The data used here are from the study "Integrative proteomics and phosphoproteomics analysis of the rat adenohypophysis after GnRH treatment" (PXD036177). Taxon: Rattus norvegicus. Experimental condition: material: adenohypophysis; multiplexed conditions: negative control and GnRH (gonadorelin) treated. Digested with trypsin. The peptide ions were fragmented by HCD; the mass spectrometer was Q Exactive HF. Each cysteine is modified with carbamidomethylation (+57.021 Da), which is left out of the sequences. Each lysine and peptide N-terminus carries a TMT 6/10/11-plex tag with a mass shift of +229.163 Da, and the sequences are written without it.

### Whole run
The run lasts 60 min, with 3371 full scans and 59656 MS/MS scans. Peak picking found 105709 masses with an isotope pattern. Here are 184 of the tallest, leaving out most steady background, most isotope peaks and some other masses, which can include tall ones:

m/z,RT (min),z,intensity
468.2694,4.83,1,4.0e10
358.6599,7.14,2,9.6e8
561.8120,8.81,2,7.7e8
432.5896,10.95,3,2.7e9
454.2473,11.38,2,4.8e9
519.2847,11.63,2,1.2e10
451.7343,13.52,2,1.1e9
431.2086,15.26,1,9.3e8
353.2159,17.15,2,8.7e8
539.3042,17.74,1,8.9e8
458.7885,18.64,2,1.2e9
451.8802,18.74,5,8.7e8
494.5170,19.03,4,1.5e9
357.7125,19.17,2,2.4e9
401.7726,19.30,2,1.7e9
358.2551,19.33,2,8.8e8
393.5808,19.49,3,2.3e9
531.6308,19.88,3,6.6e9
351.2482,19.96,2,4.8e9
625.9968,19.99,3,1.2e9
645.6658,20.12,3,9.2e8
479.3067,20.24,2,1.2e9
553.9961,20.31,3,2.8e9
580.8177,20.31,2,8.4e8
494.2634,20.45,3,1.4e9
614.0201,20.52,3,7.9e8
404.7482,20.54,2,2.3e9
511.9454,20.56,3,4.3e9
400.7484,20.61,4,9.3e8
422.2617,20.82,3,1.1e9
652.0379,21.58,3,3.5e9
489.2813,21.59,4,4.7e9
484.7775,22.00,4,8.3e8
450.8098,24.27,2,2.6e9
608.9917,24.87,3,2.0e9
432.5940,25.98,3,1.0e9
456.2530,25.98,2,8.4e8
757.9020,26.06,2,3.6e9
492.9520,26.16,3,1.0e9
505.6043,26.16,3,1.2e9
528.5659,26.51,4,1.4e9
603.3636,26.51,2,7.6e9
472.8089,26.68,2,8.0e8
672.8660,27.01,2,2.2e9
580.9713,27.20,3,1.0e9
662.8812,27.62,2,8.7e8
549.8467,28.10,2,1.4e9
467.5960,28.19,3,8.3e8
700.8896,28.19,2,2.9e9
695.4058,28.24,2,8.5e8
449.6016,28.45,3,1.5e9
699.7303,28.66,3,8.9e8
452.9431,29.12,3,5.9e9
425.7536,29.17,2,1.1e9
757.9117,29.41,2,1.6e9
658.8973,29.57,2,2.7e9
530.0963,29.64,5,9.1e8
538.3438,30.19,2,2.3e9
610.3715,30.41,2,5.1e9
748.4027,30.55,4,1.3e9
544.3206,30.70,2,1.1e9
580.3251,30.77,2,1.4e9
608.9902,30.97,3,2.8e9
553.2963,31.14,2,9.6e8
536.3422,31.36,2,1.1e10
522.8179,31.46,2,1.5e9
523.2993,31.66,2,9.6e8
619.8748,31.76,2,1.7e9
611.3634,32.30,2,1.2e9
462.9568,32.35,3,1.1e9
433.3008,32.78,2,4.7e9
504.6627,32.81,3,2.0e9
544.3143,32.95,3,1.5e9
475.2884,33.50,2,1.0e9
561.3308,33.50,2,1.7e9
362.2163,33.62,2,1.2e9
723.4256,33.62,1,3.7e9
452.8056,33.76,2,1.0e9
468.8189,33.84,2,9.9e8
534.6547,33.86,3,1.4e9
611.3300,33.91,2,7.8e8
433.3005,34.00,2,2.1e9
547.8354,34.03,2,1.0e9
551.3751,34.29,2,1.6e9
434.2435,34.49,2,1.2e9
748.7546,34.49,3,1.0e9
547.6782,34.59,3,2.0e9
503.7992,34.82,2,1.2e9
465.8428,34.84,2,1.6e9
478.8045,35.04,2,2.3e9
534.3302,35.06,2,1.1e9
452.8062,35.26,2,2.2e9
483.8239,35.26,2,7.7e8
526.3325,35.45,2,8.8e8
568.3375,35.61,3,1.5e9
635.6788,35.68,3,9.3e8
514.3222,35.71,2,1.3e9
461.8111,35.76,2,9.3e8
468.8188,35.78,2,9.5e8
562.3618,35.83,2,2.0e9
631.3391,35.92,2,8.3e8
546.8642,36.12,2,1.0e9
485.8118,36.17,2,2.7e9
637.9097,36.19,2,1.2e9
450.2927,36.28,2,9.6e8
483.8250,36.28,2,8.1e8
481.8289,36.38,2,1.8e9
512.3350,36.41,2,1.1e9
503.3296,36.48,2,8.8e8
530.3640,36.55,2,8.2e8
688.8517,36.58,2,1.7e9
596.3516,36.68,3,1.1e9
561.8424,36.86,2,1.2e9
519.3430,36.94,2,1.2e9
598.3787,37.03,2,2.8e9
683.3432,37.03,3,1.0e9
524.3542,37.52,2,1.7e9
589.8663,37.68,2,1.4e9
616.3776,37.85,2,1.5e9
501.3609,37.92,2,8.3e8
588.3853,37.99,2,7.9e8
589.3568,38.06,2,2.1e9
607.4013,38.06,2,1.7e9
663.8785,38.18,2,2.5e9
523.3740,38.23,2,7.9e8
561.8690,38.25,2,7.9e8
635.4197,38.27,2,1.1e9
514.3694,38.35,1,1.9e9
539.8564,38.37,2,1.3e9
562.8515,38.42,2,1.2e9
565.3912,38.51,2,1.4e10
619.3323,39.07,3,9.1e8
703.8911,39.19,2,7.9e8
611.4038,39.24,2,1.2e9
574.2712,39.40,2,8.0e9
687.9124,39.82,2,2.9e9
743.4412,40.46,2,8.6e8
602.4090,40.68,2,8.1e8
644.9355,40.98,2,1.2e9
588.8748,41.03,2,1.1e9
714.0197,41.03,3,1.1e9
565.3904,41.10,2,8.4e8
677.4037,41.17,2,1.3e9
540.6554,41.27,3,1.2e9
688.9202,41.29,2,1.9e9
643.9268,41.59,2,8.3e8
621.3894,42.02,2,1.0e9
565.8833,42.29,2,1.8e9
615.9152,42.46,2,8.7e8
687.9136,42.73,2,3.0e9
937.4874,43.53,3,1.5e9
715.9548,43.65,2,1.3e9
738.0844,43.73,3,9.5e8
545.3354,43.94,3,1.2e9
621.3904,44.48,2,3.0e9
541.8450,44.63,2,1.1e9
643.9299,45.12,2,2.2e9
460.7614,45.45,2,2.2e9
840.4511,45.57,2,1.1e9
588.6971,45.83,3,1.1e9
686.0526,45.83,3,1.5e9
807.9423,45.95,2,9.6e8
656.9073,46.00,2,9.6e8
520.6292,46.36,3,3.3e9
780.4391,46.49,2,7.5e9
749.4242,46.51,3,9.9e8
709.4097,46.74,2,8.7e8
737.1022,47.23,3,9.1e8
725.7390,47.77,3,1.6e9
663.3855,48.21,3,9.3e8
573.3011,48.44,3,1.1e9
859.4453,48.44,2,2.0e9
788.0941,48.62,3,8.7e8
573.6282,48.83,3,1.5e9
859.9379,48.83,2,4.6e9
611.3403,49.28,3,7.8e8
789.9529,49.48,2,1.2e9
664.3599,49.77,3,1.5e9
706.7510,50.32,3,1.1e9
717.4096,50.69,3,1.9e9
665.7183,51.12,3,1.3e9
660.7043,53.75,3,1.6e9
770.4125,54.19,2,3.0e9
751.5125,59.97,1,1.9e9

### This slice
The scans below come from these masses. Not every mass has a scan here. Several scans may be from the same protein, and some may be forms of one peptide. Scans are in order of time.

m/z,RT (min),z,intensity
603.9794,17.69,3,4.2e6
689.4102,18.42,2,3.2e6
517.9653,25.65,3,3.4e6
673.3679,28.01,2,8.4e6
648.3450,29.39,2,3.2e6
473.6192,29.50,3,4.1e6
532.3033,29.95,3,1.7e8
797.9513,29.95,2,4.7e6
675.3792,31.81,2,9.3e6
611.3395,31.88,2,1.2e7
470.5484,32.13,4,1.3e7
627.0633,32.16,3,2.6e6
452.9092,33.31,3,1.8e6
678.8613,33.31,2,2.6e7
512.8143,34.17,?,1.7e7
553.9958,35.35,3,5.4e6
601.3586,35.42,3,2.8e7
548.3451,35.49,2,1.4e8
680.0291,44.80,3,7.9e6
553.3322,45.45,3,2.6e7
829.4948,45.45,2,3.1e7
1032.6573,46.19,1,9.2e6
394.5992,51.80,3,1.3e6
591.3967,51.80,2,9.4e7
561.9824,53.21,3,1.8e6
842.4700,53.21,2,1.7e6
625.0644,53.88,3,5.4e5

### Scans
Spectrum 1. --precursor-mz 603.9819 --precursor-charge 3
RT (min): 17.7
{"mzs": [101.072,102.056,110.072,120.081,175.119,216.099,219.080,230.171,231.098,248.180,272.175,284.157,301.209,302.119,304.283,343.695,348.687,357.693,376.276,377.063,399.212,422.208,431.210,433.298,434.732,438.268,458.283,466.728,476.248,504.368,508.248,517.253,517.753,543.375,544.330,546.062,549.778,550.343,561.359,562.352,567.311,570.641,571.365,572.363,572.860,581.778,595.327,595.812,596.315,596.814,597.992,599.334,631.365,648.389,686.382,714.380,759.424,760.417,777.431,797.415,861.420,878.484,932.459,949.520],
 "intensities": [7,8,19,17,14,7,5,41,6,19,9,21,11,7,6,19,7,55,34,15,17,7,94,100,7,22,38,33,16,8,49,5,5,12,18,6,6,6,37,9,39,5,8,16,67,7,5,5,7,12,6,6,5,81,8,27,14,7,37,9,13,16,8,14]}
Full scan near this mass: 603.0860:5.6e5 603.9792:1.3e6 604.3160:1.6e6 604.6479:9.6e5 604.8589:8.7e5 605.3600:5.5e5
Proposed peptides:
#1 AHEFM[+15.9949]ATESQGK, probability 0.99
Fragment ions: 101.07 -> immonium Q, 102.06 -> immonium E, 110.07 -> immonium H, 120.08 -> immonium F, 216.10 -> int(SQ), 219.08 -> int(M[+15.9949]A), 230.17 -> whole tag, 231.10 -> int(TE), 284.16 -> b(3)++, 301.21 -> b(1)+, 348.69 -> b(4)-H2O++, 357.69 -> b(4)++, 376.28 -> y(1)+, 422.21 -> b(5)-H2O++, 431.21 -> b(5)++, 433.30 -> y(2)+, 438.27 -> b(2)+, 466.73 -> b(6)++, 508.25 -> b(7)-H2O++, 517.25 -> b(7)++, 517.75 -> b(7)++ 13C, 544.33 -> y(3)-NH3+, 561.36 -> y(3)+, 567.31 -> b(3)+, 581.78 -> b(8)++, 631.37 -> y(4)-NH3+, 648.39 -> y(4)+, 686.38 -> a(4)+, 714.38 -> b(4)+, 759.42 -> y(5)-H2O+, 760.42 -> y(5)-NH3+, 777.43 -> y(5)+, 797.42 -> b(5)-CH4SO+, 861.42 -> b(5)+, 878.48 -> y(6)+, 932.46 -> b(6)+, 949.52 -> y(7)+

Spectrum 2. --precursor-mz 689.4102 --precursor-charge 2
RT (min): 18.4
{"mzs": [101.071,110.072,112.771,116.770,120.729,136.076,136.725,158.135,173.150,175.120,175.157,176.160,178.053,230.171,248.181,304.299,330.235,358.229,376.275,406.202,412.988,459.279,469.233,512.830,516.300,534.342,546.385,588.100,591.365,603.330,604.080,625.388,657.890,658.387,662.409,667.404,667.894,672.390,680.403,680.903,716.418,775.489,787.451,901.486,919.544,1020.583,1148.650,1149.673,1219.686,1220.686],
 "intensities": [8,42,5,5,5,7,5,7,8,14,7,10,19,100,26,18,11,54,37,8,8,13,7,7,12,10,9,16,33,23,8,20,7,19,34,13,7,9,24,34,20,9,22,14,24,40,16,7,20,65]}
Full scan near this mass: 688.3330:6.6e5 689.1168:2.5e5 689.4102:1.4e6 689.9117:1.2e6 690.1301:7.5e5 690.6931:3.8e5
Proposed peptides:
#1 QTGSIAGGTK, probability 0.99
Fragment ions: 101.07 -> immonium Q, 230.17 -> whole tag, 330.24 -> a(1)+, 358.23 -> b(1)+, 376.28 -> y(1)+, 459.28 -> b(2)+, 516.30 -> b(3)+, 534.34 -> y(3)+, 591.37 -> y(4)+, 603.33 -> b(4)+, 662.41 -> y(5)+, 680.40 -> precursor-H2O++, 680.90 -> precursor-NH3++, 716.42 -> b(5)+, 775.49 -> y(6)+, 787.45 -> b(6)+, 901.49 -> b(8)+, 919.54 -> y(8)+, 1020.58 -> y(9)+

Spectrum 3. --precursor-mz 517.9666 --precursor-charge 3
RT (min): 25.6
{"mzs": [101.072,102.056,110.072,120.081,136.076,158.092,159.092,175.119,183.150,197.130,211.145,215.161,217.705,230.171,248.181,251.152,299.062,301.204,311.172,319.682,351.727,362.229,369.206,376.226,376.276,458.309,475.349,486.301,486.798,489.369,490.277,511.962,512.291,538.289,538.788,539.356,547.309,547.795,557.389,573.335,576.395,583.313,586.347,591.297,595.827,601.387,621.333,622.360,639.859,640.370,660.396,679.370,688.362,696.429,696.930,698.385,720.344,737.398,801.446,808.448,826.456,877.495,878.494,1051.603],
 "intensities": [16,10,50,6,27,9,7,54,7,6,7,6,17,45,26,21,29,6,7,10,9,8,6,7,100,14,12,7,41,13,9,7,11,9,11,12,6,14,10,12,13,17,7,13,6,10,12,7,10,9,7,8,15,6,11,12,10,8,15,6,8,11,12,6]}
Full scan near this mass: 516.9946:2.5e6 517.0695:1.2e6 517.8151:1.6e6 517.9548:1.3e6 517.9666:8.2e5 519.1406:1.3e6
Proposed peptides:
#1 RDHIIDDALVR, probability 0.99
Fragment ions: 110.07 -> immonium H, 158.09 -> y(1)-NH3+, 175.12 -> y(1)+, 230.17 -> whole tag, 251.15 -> b(2)++, 311.17 -> b(3)-NH3++, 319.68 -> b(3)++, 376.23 -> b(4)++, 458.31 -> y(4)+, 490.28 -> b(6)++, 511.96 -> precursor-H2O+++, 512.29 -> precursor-NH3+++, 538.79 -> b(7)-H2O++, 547.80 -> b(7)++, 573.34 -> y(5)+, 583.31 -> b(8)++, 621.33 -> b(3)-NH3+, 639.86 -> b(9)++, 688.36 -> y(6)+, 801.45 -> y(7)+, 1051.60 -> y(9)+

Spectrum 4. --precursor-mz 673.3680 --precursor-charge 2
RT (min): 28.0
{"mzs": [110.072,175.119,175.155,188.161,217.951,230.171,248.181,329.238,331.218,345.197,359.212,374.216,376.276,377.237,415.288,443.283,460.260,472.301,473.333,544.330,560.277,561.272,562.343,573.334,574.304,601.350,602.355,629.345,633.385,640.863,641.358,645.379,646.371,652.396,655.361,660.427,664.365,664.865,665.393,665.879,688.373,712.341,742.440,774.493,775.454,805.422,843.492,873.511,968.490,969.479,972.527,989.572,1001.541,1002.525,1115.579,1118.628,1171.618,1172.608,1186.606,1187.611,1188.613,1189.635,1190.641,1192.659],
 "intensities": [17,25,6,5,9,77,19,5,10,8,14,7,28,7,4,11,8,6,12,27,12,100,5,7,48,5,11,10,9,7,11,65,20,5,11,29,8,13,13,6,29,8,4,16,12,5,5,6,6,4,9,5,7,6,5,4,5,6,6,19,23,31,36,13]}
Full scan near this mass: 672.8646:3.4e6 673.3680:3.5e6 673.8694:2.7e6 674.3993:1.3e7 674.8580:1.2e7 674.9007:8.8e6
Proposed peptides:
#1 DLGNLTEAQR, probability 0.90
Fragment ions: 175.12 -> y(1)+, 230.17 -> whole tag, 345.20 -> b(1)+, 374.22 -> y(3)+, 601.35 -> a(4)+, 629.35 -> b(4)+, 664.37 -> precursor-H2O++, 664.87 -> precursor-NH3++, 742.44 -> b(5)+, 843.49 -> b(6)+, 972.53 -> b(7)+, 1001.54 -> y(9)+, 1171.62 -> b(9)+

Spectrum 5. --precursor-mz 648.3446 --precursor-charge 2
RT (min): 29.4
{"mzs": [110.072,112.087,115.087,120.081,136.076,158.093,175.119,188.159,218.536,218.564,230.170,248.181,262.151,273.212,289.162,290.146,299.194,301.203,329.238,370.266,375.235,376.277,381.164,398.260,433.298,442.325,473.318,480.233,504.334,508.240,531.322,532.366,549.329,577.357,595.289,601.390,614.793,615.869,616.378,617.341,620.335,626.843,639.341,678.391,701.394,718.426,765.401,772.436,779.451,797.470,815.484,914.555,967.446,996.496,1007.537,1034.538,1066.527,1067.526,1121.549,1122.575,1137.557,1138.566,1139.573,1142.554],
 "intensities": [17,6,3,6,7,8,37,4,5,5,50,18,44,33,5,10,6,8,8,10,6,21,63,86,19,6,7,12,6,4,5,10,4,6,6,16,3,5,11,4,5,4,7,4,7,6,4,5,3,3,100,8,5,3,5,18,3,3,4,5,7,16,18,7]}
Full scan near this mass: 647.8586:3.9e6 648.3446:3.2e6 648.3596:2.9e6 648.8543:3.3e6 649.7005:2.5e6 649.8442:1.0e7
Proposed peptides:
#1 VISNEFN[+0.9840]SR, probability 0.99
Fragment ions: 112.09 -> immonium R-NH3, 120.08 -> immonium F, 158.09 -> y(1)-NH3+, 175.12 -> y(1)+, 230.17 -> whole tag, 262.15 -> y(2)+, 329.24 -> b(1)+, 442.33 -> b(2)+, 639.34 -> precursor-H2O++, 772.44 -> b(5)+, 967.45 -> y(8)+, 1034.54 -> b(7)+

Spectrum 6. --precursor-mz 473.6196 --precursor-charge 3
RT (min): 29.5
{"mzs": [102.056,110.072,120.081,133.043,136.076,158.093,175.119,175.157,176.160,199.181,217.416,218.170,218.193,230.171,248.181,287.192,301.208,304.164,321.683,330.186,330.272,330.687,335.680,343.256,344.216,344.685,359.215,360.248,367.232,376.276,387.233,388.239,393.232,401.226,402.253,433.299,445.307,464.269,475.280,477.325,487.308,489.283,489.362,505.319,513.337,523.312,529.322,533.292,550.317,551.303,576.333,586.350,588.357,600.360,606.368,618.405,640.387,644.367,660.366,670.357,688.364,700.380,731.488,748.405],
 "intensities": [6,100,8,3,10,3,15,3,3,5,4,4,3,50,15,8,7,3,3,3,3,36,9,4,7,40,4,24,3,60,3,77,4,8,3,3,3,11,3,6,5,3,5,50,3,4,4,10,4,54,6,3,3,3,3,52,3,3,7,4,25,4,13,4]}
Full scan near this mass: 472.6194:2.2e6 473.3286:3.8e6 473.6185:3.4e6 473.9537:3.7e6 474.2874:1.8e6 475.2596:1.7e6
Proposed peptides:
#1 YASHLLEK, probability 0.99
Fragment ions: 102.06 -> immonium E, 110.07 -> immonium H, 136.08 -> immonium Y, 230.17 -> whole tag, 335.68 -> b(4)-H2O++, 344.69 -> b(4)++, 376.28 -> y(1)+, 393.23 -> b(1)+, 401.23 -> b(5)++, 464.27 -> b(2)+, 487.31 -> y(2)-H2O+, 505.32 -> y(2)+, 523.31 -> a(3)+, 533.29 -> b(3)-H2O+, 551.30 -> b(3)+, 618.41 -> y(3)+, 660.37 -> a(4)+, 670.36 -> b(4)-H2O+, 688.36 -> b(4)+, 731.49 -> y(4)+

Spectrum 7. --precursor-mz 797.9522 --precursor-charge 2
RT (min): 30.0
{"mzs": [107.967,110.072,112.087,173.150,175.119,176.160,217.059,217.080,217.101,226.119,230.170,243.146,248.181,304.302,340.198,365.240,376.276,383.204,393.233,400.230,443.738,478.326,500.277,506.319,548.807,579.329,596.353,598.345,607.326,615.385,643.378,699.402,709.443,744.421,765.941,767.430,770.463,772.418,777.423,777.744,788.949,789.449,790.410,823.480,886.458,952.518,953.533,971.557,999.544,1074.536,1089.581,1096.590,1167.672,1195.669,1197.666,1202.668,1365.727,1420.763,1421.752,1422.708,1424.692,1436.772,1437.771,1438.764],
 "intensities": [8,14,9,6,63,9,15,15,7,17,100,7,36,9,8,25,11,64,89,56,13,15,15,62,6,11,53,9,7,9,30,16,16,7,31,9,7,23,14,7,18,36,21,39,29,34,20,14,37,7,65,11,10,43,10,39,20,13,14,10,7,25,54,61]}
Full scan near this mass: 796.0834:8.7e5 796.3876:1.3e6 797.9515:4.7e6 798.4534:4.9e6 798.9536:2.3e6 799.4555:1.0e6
Proposed peptides:
#1 YLHENLPVPQR, probability 0.99
Fragment ions: 110.07 -> immonium H, 112.09 -> immonium R-NH3, 175.12 -> y(1)+, 226.12 -> int(PQ), 230.17 -> whole tag, 365.24 -> a(1)+, 383.20 -> y(3)-NH3+, 393.23 -> b(1)+, 400.23 -> y(3)+, 443.74 -> b(5)++, 478.33 -> a(2)+, 500.28 -> b(6)++, 506.32 -> b(2)+, 548.81 -> b(7)++, 579.33 -> y(5)-NH3+, 596.35 -> y(5)+, 598.35 -> b(8)++, 615.39 -> a(3)+, 643.38 -> b(3)+, 709.44 -> y(6)+, 744.42 -> a(4)+, 772.42 -> b(4)+, 788.95 -> precursor-H2O++, 823.48 -> y(7)+, 886.46 -> b(5)+, 952.52 -> y(8)+, 971.56 -> a(6)+, 999.54 -> b(6)+, 1089.58 -> y(9)+, 1096.59 -> b(7)+, 1167.67 -> a(8)+, 1195.67 -> b(8)+, 1202.67 -> y(10)+, 1420.76 -> b(10)+

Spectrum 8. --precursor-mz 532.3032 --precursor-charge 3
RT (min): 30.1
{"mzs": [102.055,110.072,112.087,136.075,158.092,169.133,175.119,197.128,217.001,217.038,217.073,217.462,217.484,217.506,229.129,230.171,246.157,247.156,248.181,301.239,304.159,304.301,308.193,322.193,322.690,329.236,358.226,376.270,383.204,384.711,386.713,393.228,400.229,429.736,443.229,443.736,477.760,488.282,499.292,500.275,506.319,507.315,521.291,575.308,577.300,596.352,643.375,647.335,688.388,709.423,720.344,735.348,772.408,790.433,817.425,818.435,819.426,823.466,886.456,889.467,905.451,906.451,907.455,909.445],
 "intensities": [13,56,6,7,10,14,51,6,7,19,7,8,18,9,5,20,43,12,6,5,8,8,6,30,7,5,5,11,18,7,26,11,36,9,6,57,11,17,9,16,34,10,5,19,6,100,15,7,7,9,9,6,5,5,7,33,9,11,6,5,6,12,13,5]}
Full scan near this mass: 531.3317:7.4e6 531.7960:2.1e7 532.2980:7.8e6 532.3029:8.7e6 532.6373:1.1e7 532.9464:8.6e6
The same neutral mass as scan 7, at another charge and at about the same time. Shared peaks include scan 7's b(4)+, b(5)+, b(5)++, b(6)++, y(1)+, y(3)+, y(5)+ and y(7)+.
Proposed peptides:
#1 YLHENLPVPQR, probability 0.99
Fragment ions: 102.06 -> immonium E, 110.07 -> immonium H, 112.09 -> immonium R-NH3, 136.08 -> immonium Y, 158.09 -> y(1)-NH3+, 169.13 -> int(PV-CO), 175.12 -> y(1)+, 197.13 -> int(PV), 230.17 -> whole tag, 322.19 -> b(3)++, 383.20 -> y(3)-NH3+, 386.71 -> b(4)++, 393.23 -> b(1)+, 400.23 -> y(3)+, 443.74 -> b(5)++, 499.29 -> y(4)+, 500.28 -> b(6)++, 506.32 -> b(2)+, 596.35 -> y(5)+, 643.38 -> b(3)+, 709.42 -> y(6)+, 772.41 -> b(4)+, 823.47 -> y(7)+, 886.46 -> b(5)+
Probable co-eluting peptide: VMDLEAR [z=2] - 246.16 -> y(2)+, 488.28 -> y(4)+, 575.31 -> b(3)+, 688.39 -> b(4)+, 817.43 -> b(5)+

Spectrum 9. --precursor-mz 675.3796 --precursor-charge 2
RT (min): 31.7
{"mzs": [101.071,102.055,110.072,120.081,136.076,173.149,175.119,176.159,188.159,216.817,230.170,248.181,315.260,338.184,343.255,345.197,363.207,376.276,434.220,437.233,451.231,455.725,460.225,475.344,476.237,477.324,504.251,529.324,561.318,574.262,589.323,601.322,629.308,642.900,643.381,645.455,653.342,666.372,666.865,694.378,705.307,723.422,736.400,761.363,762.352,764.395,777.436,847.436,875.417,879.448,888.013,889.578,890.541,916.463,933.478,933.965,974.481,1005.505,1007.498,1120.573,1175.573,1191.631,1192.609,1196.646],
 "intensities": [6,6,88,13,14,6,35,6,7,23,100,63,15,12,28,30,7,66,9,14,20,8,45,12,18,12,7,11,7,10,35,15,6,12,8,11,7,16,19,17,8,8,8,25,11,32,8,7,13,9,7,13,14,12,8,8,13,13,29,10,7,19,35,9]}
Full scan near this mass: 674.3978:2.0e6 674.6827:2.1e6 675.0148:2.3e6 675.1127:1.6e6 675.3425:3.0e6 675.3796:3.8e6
Proposed peptides:
#1 DN[+0.9840]NMGLVK, probability 0.99
Fragment ions: 230.17 -> whole tag, 345.20 -> b(1)+, 376.28 -> y(1)+, 460.23 -> b(2)+, 475.34 -> y(2)+, 574.26 -> b(3)+, 645.46 -> y(4)+, 666.37 -> precursor-H2O++, 666.87 -> precursor-NH3++, 705.31 -> b(4)+, 875.42 -> b(6)+, 890.54 -> y(6)+, 974.48 -> b(7)+

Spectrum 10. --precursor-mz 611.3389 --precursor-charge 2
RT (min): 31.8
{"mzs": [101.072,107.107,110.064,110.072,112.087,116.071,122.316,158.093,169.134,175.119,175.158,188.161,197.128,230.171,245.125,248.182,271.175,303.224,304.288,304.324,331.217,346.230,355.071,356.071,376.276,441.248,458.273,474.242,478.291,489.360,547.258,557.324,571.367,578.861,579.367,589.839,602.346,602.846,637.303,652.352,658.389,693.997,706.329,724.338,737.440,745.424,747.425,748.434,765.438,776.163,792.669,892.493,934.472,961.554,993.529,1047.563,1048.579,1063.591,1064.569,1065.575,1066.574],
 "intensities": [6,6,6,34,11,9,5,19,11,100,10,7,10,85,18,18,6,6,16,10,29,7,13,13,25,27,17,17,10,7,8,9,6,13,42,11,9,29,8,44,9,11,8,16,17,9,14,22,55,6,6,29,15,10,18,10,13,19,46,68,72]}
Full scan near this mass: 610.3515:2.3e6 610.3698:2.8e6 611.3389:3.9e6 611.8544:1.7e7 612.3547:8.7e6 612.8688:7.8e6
Proposed peptides:
#1 EDYSPLIR, probability 0.95
Fragment ions: 112.09 -> immonium R-NH3, 158.09 -> y(1)-NH3+, 175.12 -> y(1)+, 230.17 -> whole tag, 271.18 -> y(2)-NH3+, 331.22 -> a(1)+, 474.24 -> b(2)+, 637.30 -> b(3)+, 706.33 -> b(4)-H2O+, 724.34 -> b(4)+, 748.43 -> y(6)+, 934.47 -> b(6)+, 1047.56 -> b(7)+
Probable co-eluting peptide: TFSSIPVSR [z=2] - 458.27 -> y(4)+, 652.35 -> b(4)+, 658.39 -> y(6)+, 745.42 -> y(7)+, 765.44 -> b(5)+, 892.49 -> y(8)+, 961.55 -> b(7)+

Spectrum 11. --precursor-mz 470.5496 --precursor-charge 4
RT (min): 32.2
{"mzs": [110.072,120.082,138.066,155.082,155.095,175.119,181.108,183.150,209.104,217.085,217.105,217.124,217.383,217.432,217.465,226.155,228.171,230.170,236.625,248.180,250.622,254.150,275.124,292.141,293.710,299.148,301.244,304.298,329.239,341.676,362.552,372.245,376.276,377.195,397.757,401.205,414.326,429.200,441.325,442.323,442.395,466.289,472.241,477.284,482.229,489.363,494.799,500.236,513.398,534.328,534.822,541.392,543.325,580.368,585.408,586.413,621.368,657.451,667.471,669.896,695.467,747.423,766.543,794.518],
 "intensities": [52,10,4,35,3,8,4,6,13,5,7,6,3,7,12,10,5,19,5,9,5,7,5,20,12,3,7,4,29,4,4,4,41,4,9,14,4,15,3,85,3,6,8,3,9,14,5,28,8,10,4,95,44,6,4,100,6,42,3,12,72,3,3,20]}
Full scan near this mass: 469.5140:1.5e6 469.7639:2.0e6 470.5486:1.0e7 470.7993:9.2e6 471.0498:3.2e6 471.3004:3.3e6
Proposed peptides:
#1 VLVPGVPGHHAPIK, probability 0.99
Fragment ions: 110.07 -> immonium H, 155.08 -> int(PG), 181.11 -> int(HA-CO), 209.10 -> int(HA), 230.17 -> whole tag, 254.15 -> int(VPG), 275.12 -> int(HH), 292.14 -> int(PGH), 293.71 -> y(3)++, 301.24 -> a(1)+, 329.24 -> b(1)+, 362.55 -> y(8)+++, 376.28 -> y(1)+, 397.76 -> y(5)++, 414.33 -> a(2)+, 429.20 -> int(PGHH), 442.32 -> b(2)+, 466.29 -> y(6)++, 489.36 -> y(2)+, 494.80 -> y(7)++, 500.24 -> int(PGHHA), 513.40 -> a(3)+, 534.33 -> b(9)-H2O++, 541.39 -> b(3)+, 543.33 -> y(8)++, 586.41 -> y(3)+, 621.37 -> y(10)++, 657.45 -> y(4)+, 667.47 -> a(5)+, 669.90 -> y(11)++, 695.47 -> b(5)+

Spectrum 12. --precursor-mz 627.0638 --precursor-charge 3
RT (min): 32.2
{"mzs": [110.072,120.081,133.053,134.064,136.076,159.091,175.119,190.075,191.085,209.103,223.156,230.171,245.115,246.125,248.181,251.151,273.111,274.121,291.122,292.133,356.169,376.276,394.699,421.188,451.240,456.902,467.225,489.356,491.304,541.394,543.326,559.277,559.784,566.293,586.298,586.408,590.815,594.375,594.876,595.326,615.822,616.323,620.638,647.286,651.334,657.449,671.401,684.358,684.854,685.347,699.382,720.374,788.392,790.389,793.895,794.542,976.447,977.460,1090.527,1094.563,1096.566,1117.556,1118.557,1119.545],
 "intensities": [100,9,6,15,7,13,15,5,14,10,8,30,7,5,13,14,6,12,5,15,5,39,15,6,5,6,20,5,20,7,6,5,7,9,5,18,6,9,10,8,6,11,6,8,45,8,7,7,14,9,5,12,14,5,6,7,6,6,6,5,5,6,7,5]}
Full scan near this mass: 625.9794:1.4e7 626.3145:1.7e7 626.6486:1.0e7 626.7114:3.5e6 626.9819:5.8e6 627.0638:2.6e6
Same neutral mass as scan 11, at another charge and at about the same time. Shared peaks include that scan's b(3)+, y(1)+, y(2)+, y(3)+, y(4)+ and y(8)++.
Proposed peptides:
#1 VLVPGVPGHHAPIK, probability 0.90
Fragment ions: 110.07 -> immonium H, 230.17 -> whole tag, 376.28 -> y(1)+, 489.36 -> y(2)+, 541.39 -> b(3)+, 543.33 -> y(8)++, 586.41 -> y(3)+, 657.45 -> y(4)+, 794.54 -> b(6)+

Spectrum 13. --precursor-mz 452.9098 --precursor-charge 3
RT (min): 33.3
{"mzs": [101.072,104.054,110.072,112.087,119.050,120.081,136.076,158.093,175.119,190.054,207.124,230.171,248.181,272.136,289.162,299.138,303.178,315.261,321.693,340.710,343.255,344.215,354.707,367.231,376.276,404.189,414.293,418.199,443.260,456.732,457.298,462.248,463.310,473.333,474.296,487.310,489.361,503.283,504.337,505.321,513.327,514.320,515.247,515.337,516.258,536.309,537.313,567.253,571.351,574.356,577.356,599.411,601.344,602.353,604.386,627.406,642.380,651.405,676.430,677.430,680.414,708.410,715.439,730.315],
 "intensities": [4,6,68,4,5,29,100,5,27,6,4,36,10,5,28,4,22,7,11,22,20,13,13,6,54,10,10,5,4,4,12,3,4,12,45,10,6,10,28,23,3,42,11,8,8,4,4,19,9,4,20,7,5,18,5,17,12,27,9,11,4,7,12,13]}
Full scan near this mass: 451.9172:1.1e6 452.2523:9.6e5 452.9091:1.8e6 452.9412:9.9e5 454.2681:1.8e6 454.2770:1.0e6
Proposed peptides:
#1 NLGLYYDNR, probability 0.99
Fragment ions: 112.09 -> immonium R-NH3, 136.08 -> immonium Y, 158.09 -> y(1)-NH3+, 175.12 -> y(1)+, 230.17 -> whole tag, 272.14 -> y(2)-NH3+, 289.16 -> y(2)+, 344.22 -> b(1)+, 404.19 -> y(3)+, 457.30 -> b(2)+, 514.32 -> b(3)+, 567.25 -> y(4)+, 599.41 -> a(4)+, 627.41 -> b(4)+, 730.32 -> y(5)+

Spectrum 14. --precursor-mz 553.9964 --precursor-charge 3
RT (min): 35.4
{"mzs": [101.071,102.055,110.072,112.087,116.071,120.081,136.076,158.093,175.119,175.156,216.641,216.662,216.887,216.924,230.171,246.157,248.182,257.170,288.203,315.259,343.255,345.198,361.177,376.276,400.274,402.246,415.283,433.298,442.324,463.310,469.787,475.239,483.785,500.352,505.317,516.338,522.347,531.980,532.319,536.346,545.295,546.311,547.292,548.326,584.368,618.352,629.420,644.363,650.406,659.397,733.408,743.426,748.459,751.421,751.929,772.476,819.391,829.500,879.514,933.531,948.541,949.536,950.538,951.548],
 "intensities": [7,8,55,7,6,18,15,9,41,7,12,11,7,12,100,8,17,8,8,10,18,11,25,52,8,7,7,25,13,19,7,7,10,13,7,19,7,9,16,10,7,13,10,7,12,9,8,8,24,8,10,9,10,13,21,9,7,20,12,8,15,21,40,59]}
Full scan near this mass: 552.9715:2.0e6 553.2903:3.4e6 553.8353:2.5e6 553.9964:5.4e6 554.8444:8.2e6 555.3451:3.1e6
Proposed peptides:
#1 TNTLLGHLM[+15.9949]GK selected as M+1, probability 0.75
Fragment ions: 110.07 -> immonium H, 230.17 -> whole tag, 376.28 -> y(1)+, 433.30 -> y(2)+, 483.79 -> b(7)++, 516.34 -> y(3)-CH4SO+, 546.31 -> b(3)+, 629.42 -> y(4)-CH4SO+, 659.40 -> b(4)+, 772.48 -> b(5)+, 829.50 -> b(6)+, 948.54 -> b(7)-H2O+, 949.54 -> b(7)-NH3+, 950.54 -> b(7)-NH3+ 13C

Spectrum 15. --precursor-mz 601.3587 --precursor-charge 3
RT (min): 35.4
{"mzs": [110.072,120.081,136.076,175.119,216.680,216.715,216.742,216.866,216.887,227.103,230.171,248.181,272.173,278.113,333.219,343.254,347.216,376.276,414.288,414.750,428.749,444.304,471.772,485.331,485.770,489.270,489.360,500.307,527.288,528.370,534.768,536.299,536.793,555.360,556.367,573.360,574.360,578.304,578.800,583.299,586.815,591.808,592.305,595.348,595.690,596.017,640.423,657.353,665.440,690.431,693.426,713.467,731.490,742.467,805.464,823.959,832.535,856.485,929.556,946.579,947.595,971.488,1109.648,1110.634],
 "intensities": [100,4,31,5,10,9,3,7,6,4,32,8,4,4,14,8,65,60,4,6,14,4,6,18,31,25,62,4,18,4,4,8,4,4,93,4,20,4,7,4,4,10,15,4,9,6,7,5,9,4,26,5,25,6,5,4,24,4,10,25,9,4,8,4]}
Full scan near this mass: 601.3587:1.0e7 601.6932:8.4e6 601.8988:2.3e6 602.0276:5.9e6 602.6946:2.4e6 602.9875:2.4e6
Proposed peptides:
#1 LAAAHYNTEILK, probability 0.99
Fragment ions: 110.07 -> immonium H, 136.08 -> immonium Y, 230.17 -> whole tag, 278.11 -> int(YN), 343.25 -> b(1)+, 347.22 -> b(5)++, 376.28 -> y(1)+, 414.29 -> b(2)+, 428.75 -> b(6)++, 485.33 -> b(3)+, 485.77 -> b(7)++, 489.36 -> y(2)+, 527.29 -> b(8)-H2O++, 528.37 -> a(4)+, 536.30 -> b(8)++, 556.37 -> b(4)+, 591.81 -> b(9)-H2O++, 592.31 -> b(9)-NH3++, 595.35 -> precursor-H2O+++, 595.69 -> precursor-NH3+++, 657.35 -> b(10)++, 693.43 -> b(5)+, 713.47 -> y(4)-H2O+, 731.49 -> y(4)+, 832.54 -> y(5)+, 856.49 -> b(6)+, 929.56 -> y(6)-NH3+, 946.58 -> y(6)+, 1109.65 -> y(7)+

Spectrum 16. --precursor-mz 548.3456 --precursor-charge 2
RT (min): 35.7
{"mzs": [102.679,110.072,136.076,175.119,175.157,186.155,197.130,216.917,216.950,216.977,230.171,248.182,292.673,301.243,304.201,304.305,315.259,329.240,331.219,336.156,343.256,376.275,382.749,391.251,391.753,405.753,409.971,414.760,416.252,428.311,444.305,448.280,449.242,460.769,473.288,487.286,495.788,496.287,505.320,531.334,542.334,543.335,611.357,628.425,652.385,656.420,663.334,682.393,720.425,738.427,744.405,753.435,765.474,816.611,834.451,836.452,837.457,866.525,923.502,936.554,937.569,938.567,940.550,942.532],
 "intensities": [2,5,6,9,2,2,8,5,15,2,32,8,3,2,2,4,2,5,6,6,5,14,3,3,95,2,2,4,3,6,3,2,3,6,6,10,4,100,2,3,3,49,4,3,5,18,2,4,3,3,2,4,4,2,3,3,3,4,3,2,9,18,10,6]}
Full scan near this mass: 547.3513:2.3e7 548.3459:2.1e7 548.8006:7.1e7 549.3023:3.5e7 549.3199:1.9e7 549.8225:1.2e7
Proposed peptides:
#1 LPPDIRR, probability 0.25
#2 LPPDLRR, probability 0.05
Fragment ions for the leading candidate: 175.12 -> y(1)+, 230.17 -> whole tag, 315.26 -> a(1)+, 331.22 -> y(2)+, 343.26 -> b(1)+, 444.31 -> y(3)+, 652.39 -> b(4)+, 753.44 -> y(6)+, 765.47 -> b(5)+

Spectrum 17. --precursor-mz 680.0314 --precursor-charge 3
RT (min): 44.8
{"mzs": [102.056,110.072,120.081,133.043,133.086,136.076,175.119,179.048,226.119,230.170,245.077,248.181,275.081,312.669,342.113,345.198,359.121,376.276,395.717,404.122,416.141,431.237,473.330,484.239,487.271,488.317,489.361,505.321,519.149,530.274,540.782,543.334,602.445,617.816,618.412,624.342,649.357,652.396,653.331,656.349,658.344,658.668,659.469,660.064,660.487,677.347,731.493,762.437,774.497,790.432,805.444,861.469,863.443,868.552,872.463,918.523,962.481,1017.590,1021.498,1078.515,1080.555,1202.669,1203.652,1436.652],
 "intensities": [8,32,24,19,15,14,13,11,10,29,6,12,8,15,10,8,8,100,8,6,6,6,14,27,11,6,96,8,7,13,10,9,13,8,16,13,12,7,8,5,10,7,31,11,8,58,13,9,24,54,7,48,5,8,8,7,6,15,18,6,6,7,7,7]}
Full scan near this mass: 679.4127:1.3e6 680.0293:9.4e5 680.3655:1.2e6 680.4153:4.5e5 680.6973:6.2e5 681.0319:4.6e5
Proposed peptides:
#1 DQGFIACGGEDGLLK, probability 0.99
Fragment ions: 102.06 -> immonium E, 120.08 -> immonium F, 133.04 -> immonium C(cam), 230.17 -> whole tag, 245.08 -> int(ED), 275.08 -> int(CGG), 345.20 -> b(1)+, 359.12 -> int(GGED), 376.28 -> y(1)+, 404.12 -> int(CGGE), 489.36 -> y(2)+, 530.27 -> b(3)+, 602.45 -> y(3)+, 649.36 -> a(4)+, 659.47 -> y(4)+, 677.35 -> b(4)+, 762.44 -> a(5)+, 774.50 -> y(5)+, 790.43 -> b(5)+, 861.47 -> b(6)+, 1017.59 -> y(8)+, 1021.50 -> b(7)+, 1078.52 -> b(8)+

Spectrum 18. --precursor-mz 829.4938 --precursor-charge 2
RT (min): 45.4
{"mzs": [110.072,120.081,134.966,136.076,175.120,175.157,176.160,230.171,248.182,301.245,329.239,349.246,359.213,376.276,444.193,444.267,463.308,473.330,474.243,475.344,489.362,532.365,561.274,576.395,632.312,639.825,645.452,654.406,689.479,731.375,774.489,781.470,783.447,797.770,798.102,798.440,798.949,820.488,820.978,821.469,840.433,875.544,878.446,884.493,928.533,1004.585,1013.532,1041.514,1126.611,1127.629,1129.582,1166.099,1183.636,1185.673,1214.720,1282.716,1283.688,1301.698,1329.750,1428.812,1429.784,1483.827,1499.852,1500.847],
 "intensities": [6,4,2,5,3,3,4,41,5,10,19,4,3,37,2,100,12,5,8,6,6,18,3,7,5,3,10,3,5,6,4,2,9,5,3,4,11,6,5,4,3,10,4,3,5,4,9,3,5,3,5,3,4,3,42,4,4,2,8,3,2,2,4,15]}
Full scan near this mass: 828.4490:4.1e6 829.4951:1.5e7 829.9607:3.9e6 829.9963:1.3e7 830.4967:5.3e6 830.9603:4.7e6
Proposed peptides:
#1 VDPLETEIGVK, probability 0.99
Fragment ions: 230.17 -> whole tag, 301.25 -> a(1)+, 329.24 -> b(1)+, 376.28 -> y(1)+, 444.27 -> b(2)+, 475.34 -> y(2)+, 532.37 -> y(3)+, 645.45 -> y(4)+, 654.41 -> b(4)+, 774.49 -> y(5)+, 783.45 -> b(5)+, 820.49 -> precursor-H2O++, 820.98 -> precursor-NH3++, 875.54 -> y(6)+, 884.49 -> b(6)+, 1004.59 -> y(7)+, 1013.53 -> b(7)+, 1126.61 -> b(8)+, 1183.64 -> b(9)+, 1214.72 -> y(9)+, 1282.72 -> b(10)+, 1329.75 -> y(10)+

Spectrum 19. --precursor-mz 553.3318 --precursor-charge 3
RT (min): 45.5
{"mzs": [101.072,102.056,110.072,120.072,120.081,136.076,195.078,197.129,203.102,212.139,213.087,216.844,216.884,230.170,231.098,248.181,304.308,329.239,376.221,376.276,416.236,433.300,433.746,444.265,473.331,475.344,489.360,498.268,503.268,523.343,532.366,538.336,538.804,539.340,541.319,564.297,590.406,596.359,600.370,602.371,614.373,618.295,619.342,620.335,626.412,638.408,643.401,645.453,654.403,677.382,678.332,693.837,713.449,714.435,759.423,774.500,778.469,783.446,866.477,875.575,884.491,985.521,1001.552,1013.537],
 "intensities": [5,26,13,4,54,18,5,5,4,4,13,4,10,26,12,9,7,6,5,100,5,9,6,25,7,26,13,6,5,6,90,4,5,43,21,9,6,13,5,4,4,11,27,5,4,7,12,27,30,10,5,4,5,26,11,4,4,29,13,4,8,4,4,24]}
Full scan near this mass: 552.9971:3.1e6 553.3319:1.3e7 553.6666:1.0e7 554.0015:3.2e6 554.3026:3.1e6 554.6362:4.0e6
The same neutral mass as scan 18, at another charge and at about the same time. Shared peaks include scan 18's b(5)+, b(6)+, b(7)+, y(1)+, y(2)+, y(3)+, y(4)+ and y(5)+.
Proposed peptides:
#1 VDPLETEIGVK, probability 0.99
Fragment ions: 102.06 -> immonium E, 203.10 -> int(ET-CO), 213.09 -> int(DP), 230.17 -> whole tag, 231.10 -> int(ET), 329.24 -> b(1)+, 376.28 -> y(1)+, 444.27 -> b(2)+, 475.34 -> y(2)+, 532.37 -> y(3)+, 541.32 -> b(3)+, 626.41 -> a(4)+, 645.45 -> y(4)+, 654.40 -> b(4)+, 774.50 -> y(5)+, 783.45 -> b(5)+, 866.48 -> b(6)-H2O+, 884.49 -> b(6)+, 1013.54 -> b(7)+

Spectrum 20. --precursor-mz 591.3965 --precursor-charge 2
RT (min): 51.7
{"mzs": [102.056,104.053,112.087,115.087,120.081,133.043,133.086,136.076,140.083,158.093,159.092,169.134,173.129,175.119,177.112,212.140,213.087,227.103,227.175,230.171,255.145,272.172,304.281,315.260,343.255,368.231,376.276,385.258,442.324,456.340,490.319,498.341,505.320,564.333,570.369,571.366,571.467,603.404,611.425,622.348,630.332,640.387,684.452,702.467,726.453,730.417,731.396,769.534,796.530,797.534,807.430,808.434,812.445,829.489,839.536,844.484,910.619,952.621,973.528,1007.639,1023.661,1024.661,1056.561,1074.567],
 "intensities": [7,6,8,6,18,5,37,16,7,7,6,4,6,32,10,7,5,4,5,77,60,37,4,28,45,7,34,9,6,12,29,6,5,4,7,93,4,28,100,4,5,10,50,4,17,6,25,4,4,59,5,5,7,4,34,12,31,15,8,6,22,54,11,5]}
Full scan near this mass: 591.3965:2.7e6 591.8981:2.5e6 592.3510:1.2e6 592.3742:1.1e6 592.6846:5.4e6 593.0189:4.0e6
Proposed peptides:
#1 IIDLIIPR, probability 0.99
Fragment ions: 112.09 -> immonium R-NH3, 158.09 -> y(1)-NH3+, 175.12 -> y(1)+, 227.18 -> int(LI), 230.17 -> whole tag, 255.15 -> y(2)-NH3+, 272.17 -> y(2)+, 315.26 -> a(1)+, 343.26 -> b(1)+, 368.23 -> y(3)-NH3+, 385.26 -> y(3)+, 456.34 -> b(2)+, 498.34 -> y(4)+, 571.37 -> b(3)+, 611.43 -> y(5)+, 684.45 -> b(4)+, 726.45 -> y(6)+, 797.53 -> b(5)+, 839.54 -> y(7)+, 910.62 -> b(6)+

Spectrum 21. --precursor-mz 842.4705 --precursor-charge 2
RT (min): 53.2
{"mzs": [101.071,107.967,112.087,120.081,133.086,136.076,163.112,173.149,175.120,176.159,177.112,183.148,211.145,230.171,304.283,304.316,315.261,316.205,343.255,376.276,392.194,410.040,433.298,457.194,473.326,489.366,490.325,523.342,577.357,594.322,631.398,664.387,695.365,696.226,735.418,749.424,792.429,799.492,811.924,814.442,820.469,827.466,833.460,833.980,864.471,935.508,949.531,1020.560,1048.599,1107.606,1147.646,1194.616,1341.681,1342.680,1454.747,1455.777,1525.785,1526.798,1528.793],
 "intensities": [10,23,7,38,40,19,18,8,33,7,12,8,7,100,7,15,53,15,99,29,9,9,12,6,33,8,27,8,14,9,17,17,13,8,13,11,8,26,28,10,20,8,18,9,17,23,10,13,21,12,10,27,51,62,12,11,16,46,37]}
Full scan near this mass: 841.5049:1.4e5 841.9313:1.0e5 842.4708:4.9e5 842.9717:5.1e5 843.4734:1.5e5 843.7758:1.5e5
Proposed peptides:
#1 IFSSAEALVQSFR, probability 0.99
Fragment ions: 101.07 -> immonium Q, 112.09 -> immonium R-NH3, 120.08 -> immonium F, 175.12 -> y(1)+, 230.17 -> whole tag, 315.26 -> a(1)+, 343.26 -> b(1)+, 392.19 -> y(3)-NH3+, 490.33 -> b(2)+, 577.36 -> b(3)+, 664.39 -> b(4)+, 735.42 -> b(5)+, 749.42 -> y(6)+, 820.47 -> y(7)+, 833.46 -> precursor-H2O++, 864.47 -> b(6)+, 935.51 -> b(7)+, 1020.56 -> y(9)+, 1048.60 -> b(8)+, 1147.65 -> b(9)+, 1194.62 -> y(11)+, 1341.68 -> y(12)+, 1342.68 -> y(12)+ 13C

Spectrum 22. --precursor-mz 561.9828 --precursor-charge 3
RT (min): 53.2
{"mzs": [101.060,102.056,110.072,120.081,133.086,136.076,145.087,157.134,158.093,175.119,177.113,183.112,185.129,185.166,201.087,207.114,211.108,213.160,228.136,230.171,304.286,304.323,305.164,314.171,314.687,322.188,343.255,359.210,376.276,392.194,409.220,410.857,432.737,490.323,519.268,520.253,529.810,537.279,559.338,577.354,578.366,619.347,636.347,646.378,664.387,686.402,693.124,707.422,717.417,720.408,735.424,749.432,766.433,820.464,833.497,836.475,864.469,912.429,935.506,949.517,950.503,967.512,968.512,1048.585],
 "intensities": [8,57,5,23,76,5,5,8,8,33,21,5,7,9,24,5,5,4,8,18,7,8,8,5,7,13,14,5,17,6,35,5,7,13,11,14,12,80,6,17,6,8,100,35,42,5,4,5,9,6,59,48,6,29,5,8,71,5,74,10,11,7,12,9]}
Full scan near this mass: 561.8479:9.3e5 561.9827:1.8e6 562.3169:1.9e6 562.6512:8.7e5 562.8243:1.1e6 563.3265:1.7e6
Same neutral mass as scan 21, at another charge and at about the same time. Recurring here: scan 21's b(4)+, b(5)+, b(6)+, b(7)+, b(8)+, y(1)+, y(6)+ and y(7)+.
Proposed peptides:
#1 IFSSAEALVQSFR, probability 0.99
Fragment ions: 102.06 -> immonium E, 120.08 -> immonium F, 157.13 -> int(AL-CO), 158.09 -> y(1)-NH3+, 175.12 -> y(1)+, 185.13 -> int(AL), 185.17 -> int(LV-CO), 201.09 -> int(AE), 213.16 -> int(LV), 228.14 -> int(VQ), 230.17 -> whole tag, 305.16 -> y(2)-NH3+, 314.17 -> int(EAL), 322.19 -> y(2)+, 343.26 -> b(1)+, 392.19 -> y(3)-NH3+, 409.22 -> y(3)+, 490.32 -> b(2)+, 519.27 -> y(4)-H2O+, 520.25 -> y(4)-NH3+, 537.28 -> y(4)+, 577.35 -> b(3)+, 636.35 -> y(5)+, 646.38 -> b(4)-H2O+, 664.39 -> b(4)+, 717.42 -> b(5)-H2O+, 735.42 -> b(5)+, 749.43 -> y(6)+, 820.46 -> y(7)+, 836.48 -> a(6)+, 864.47 -> b(6)+, 935.51 -> b(7)+, 949.52 -> y(8)+, 1048.59 -> b(8)+

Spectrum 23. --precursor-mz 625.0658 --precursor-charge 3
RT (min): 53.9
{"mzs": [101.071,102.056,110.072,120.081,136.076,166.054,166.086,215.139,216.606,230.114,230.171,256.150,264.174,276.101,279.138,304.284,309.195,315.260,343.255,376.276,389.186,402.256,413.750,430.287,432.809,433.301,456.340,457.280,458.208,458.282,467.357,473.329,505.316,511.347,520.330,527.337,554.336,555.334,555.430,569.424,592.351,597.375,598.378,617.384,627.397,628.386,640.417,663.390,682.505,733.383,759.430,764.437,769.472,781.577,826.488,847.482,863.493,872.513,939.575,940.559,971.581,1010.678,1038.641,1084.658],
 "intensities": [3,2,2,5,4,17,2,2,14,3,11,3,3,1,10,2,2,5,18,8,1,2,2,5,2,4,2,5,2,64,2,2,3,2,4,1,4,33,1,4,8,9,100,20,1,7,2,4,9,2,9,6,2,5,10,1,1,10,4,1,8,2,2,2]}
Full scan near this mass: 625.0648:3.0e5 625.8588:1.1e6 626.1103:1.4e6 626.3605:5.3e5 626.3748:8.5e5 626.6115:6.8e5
Proposed peptides:
#1 LILLVTQVTASEK, probability 0.99
Fragment ions: 101.07 -> immonium Q, 102.06 -> immonium E, 230.17 -> whole tag, 315.26 -> a(1)+, 343.26 -> b(1)+, 376.28 -> y(1)+, 456.34 -> b(2)+, 505.32 -> y(2)+, 569.42 -> b(3)+, 592.35 -> y(3)+, 663.39 -> y(4)+, 682.51 -> b(4)+, 764.44 -> y(5)+, 781.58 -> b(5)+, 1010.68 -> b(7)+
Probable co-eluting peptide: SIPLEGLVQSELM[+15.9949]QLPSGK [z=4] - 430.29 -> b(2)+, 433.30 -> y(2)+, 520.33 -> y(3)+, 527.34 -> b(3)+, 617.38 -> y(4)+, 769.47 -> b(5)+, 826.49 -> b(6)+, 939.58 -> b(7)+, 1038.64 -> b(8)+

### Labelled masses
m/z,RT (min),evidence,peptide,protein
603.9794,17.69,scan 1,AHEFM[+15.9949]ATESQGK,Larp6
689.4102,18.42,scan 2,QTGSIAGGTK,Tbc1d9b
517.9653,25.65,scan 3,RDHIIDDALVR,Ube3a
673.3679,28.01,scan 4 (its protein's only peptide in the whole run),DLGNLTEAQR,Stbd1 (rests on one peptide)
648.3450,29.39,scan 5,VISNEFN[+0.9840]SR,Ube3a
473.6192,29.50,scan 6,YASHLLEK,Wdr35
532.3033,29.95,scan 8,YLHENLPVPQR,Aldh18a1
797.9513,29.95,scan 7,YLHENLPVPQR,Aldh18a1
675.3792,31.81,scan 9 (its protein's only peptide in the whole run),DN[+0.9840]NMGLVK,Cops3 (rests on one peptide)
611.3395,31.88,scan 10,EDYSPLIR,Ube3a
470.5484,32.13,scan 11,VLVPGVPGHHAPIK,Wdr43
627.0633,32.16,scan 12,VLVPGVPGHHAPIK,Wdr43
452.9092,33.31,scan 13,NLGLYYDNR,Ube3a
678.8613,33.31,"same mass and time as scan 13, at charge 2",NLGLYYDNR,Ube3a
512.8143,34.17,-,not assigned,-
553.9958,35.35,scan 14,TNTLLGHLM[+15.9949]GK selected as M+1 (uncertain),-
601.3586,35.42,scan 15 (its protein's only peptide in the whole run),LAAAHYNTEILK,Vegfc (rests on one peptide)
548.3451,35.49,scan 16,LPPDIRR (only a guess),"Larp6, if the peptide is right"
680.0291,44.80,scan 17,DQGFIACGGEDGLLK,Wdr35
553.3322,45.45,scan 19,VDPLETEIGVK,Ube3a
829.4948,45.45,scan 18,VDPLETEIGVK,Ube3a
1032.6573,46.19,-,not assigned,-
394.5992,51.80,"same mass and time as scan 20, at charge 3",IIDLIIPR,Aldh18a1
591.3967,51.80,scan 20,IIDLIIPR,Aldh18a1
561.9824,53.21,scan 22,IFSSAEALVQSFR,Ube3a
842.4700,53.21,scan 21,IFSSAEALVQSFR,Ube3a
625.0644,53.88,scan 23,LILLVTQVTASEK,Wdr43

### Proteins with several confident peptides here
- Scans 3, 5, 10, 13, 18, 19, 21 and 22: 6 peptides of Ubiquitin-protein ligase E3A (Ube3a, A0ABK0L068). These scans cover residues 137-144, 149-161, 344-352, 418-428, 483-491 and 522-532 of its 868 residues.
- Scans 6 and 17: 2 peptides of WD repeat-containing protein 35 (Wdr35, A6N6J5). These scans cover residues 25-39 and 909-916 of its 1170 residues.
- Scans 7, 8 and 20: 2 peptides of Delta-1-pyrroline-5-carboxylate synthase (Aldh18a1, A0A8I6AAN3). These scans cover residues 551-558 and 782-792 of its 795 residues.
- Scans 11, 12 and 23: 2 peptides of WD repeat-containing protein 43 (Wdr43, G3V920). These scans cover residues 402-415 and 571-583 of its 674 residues.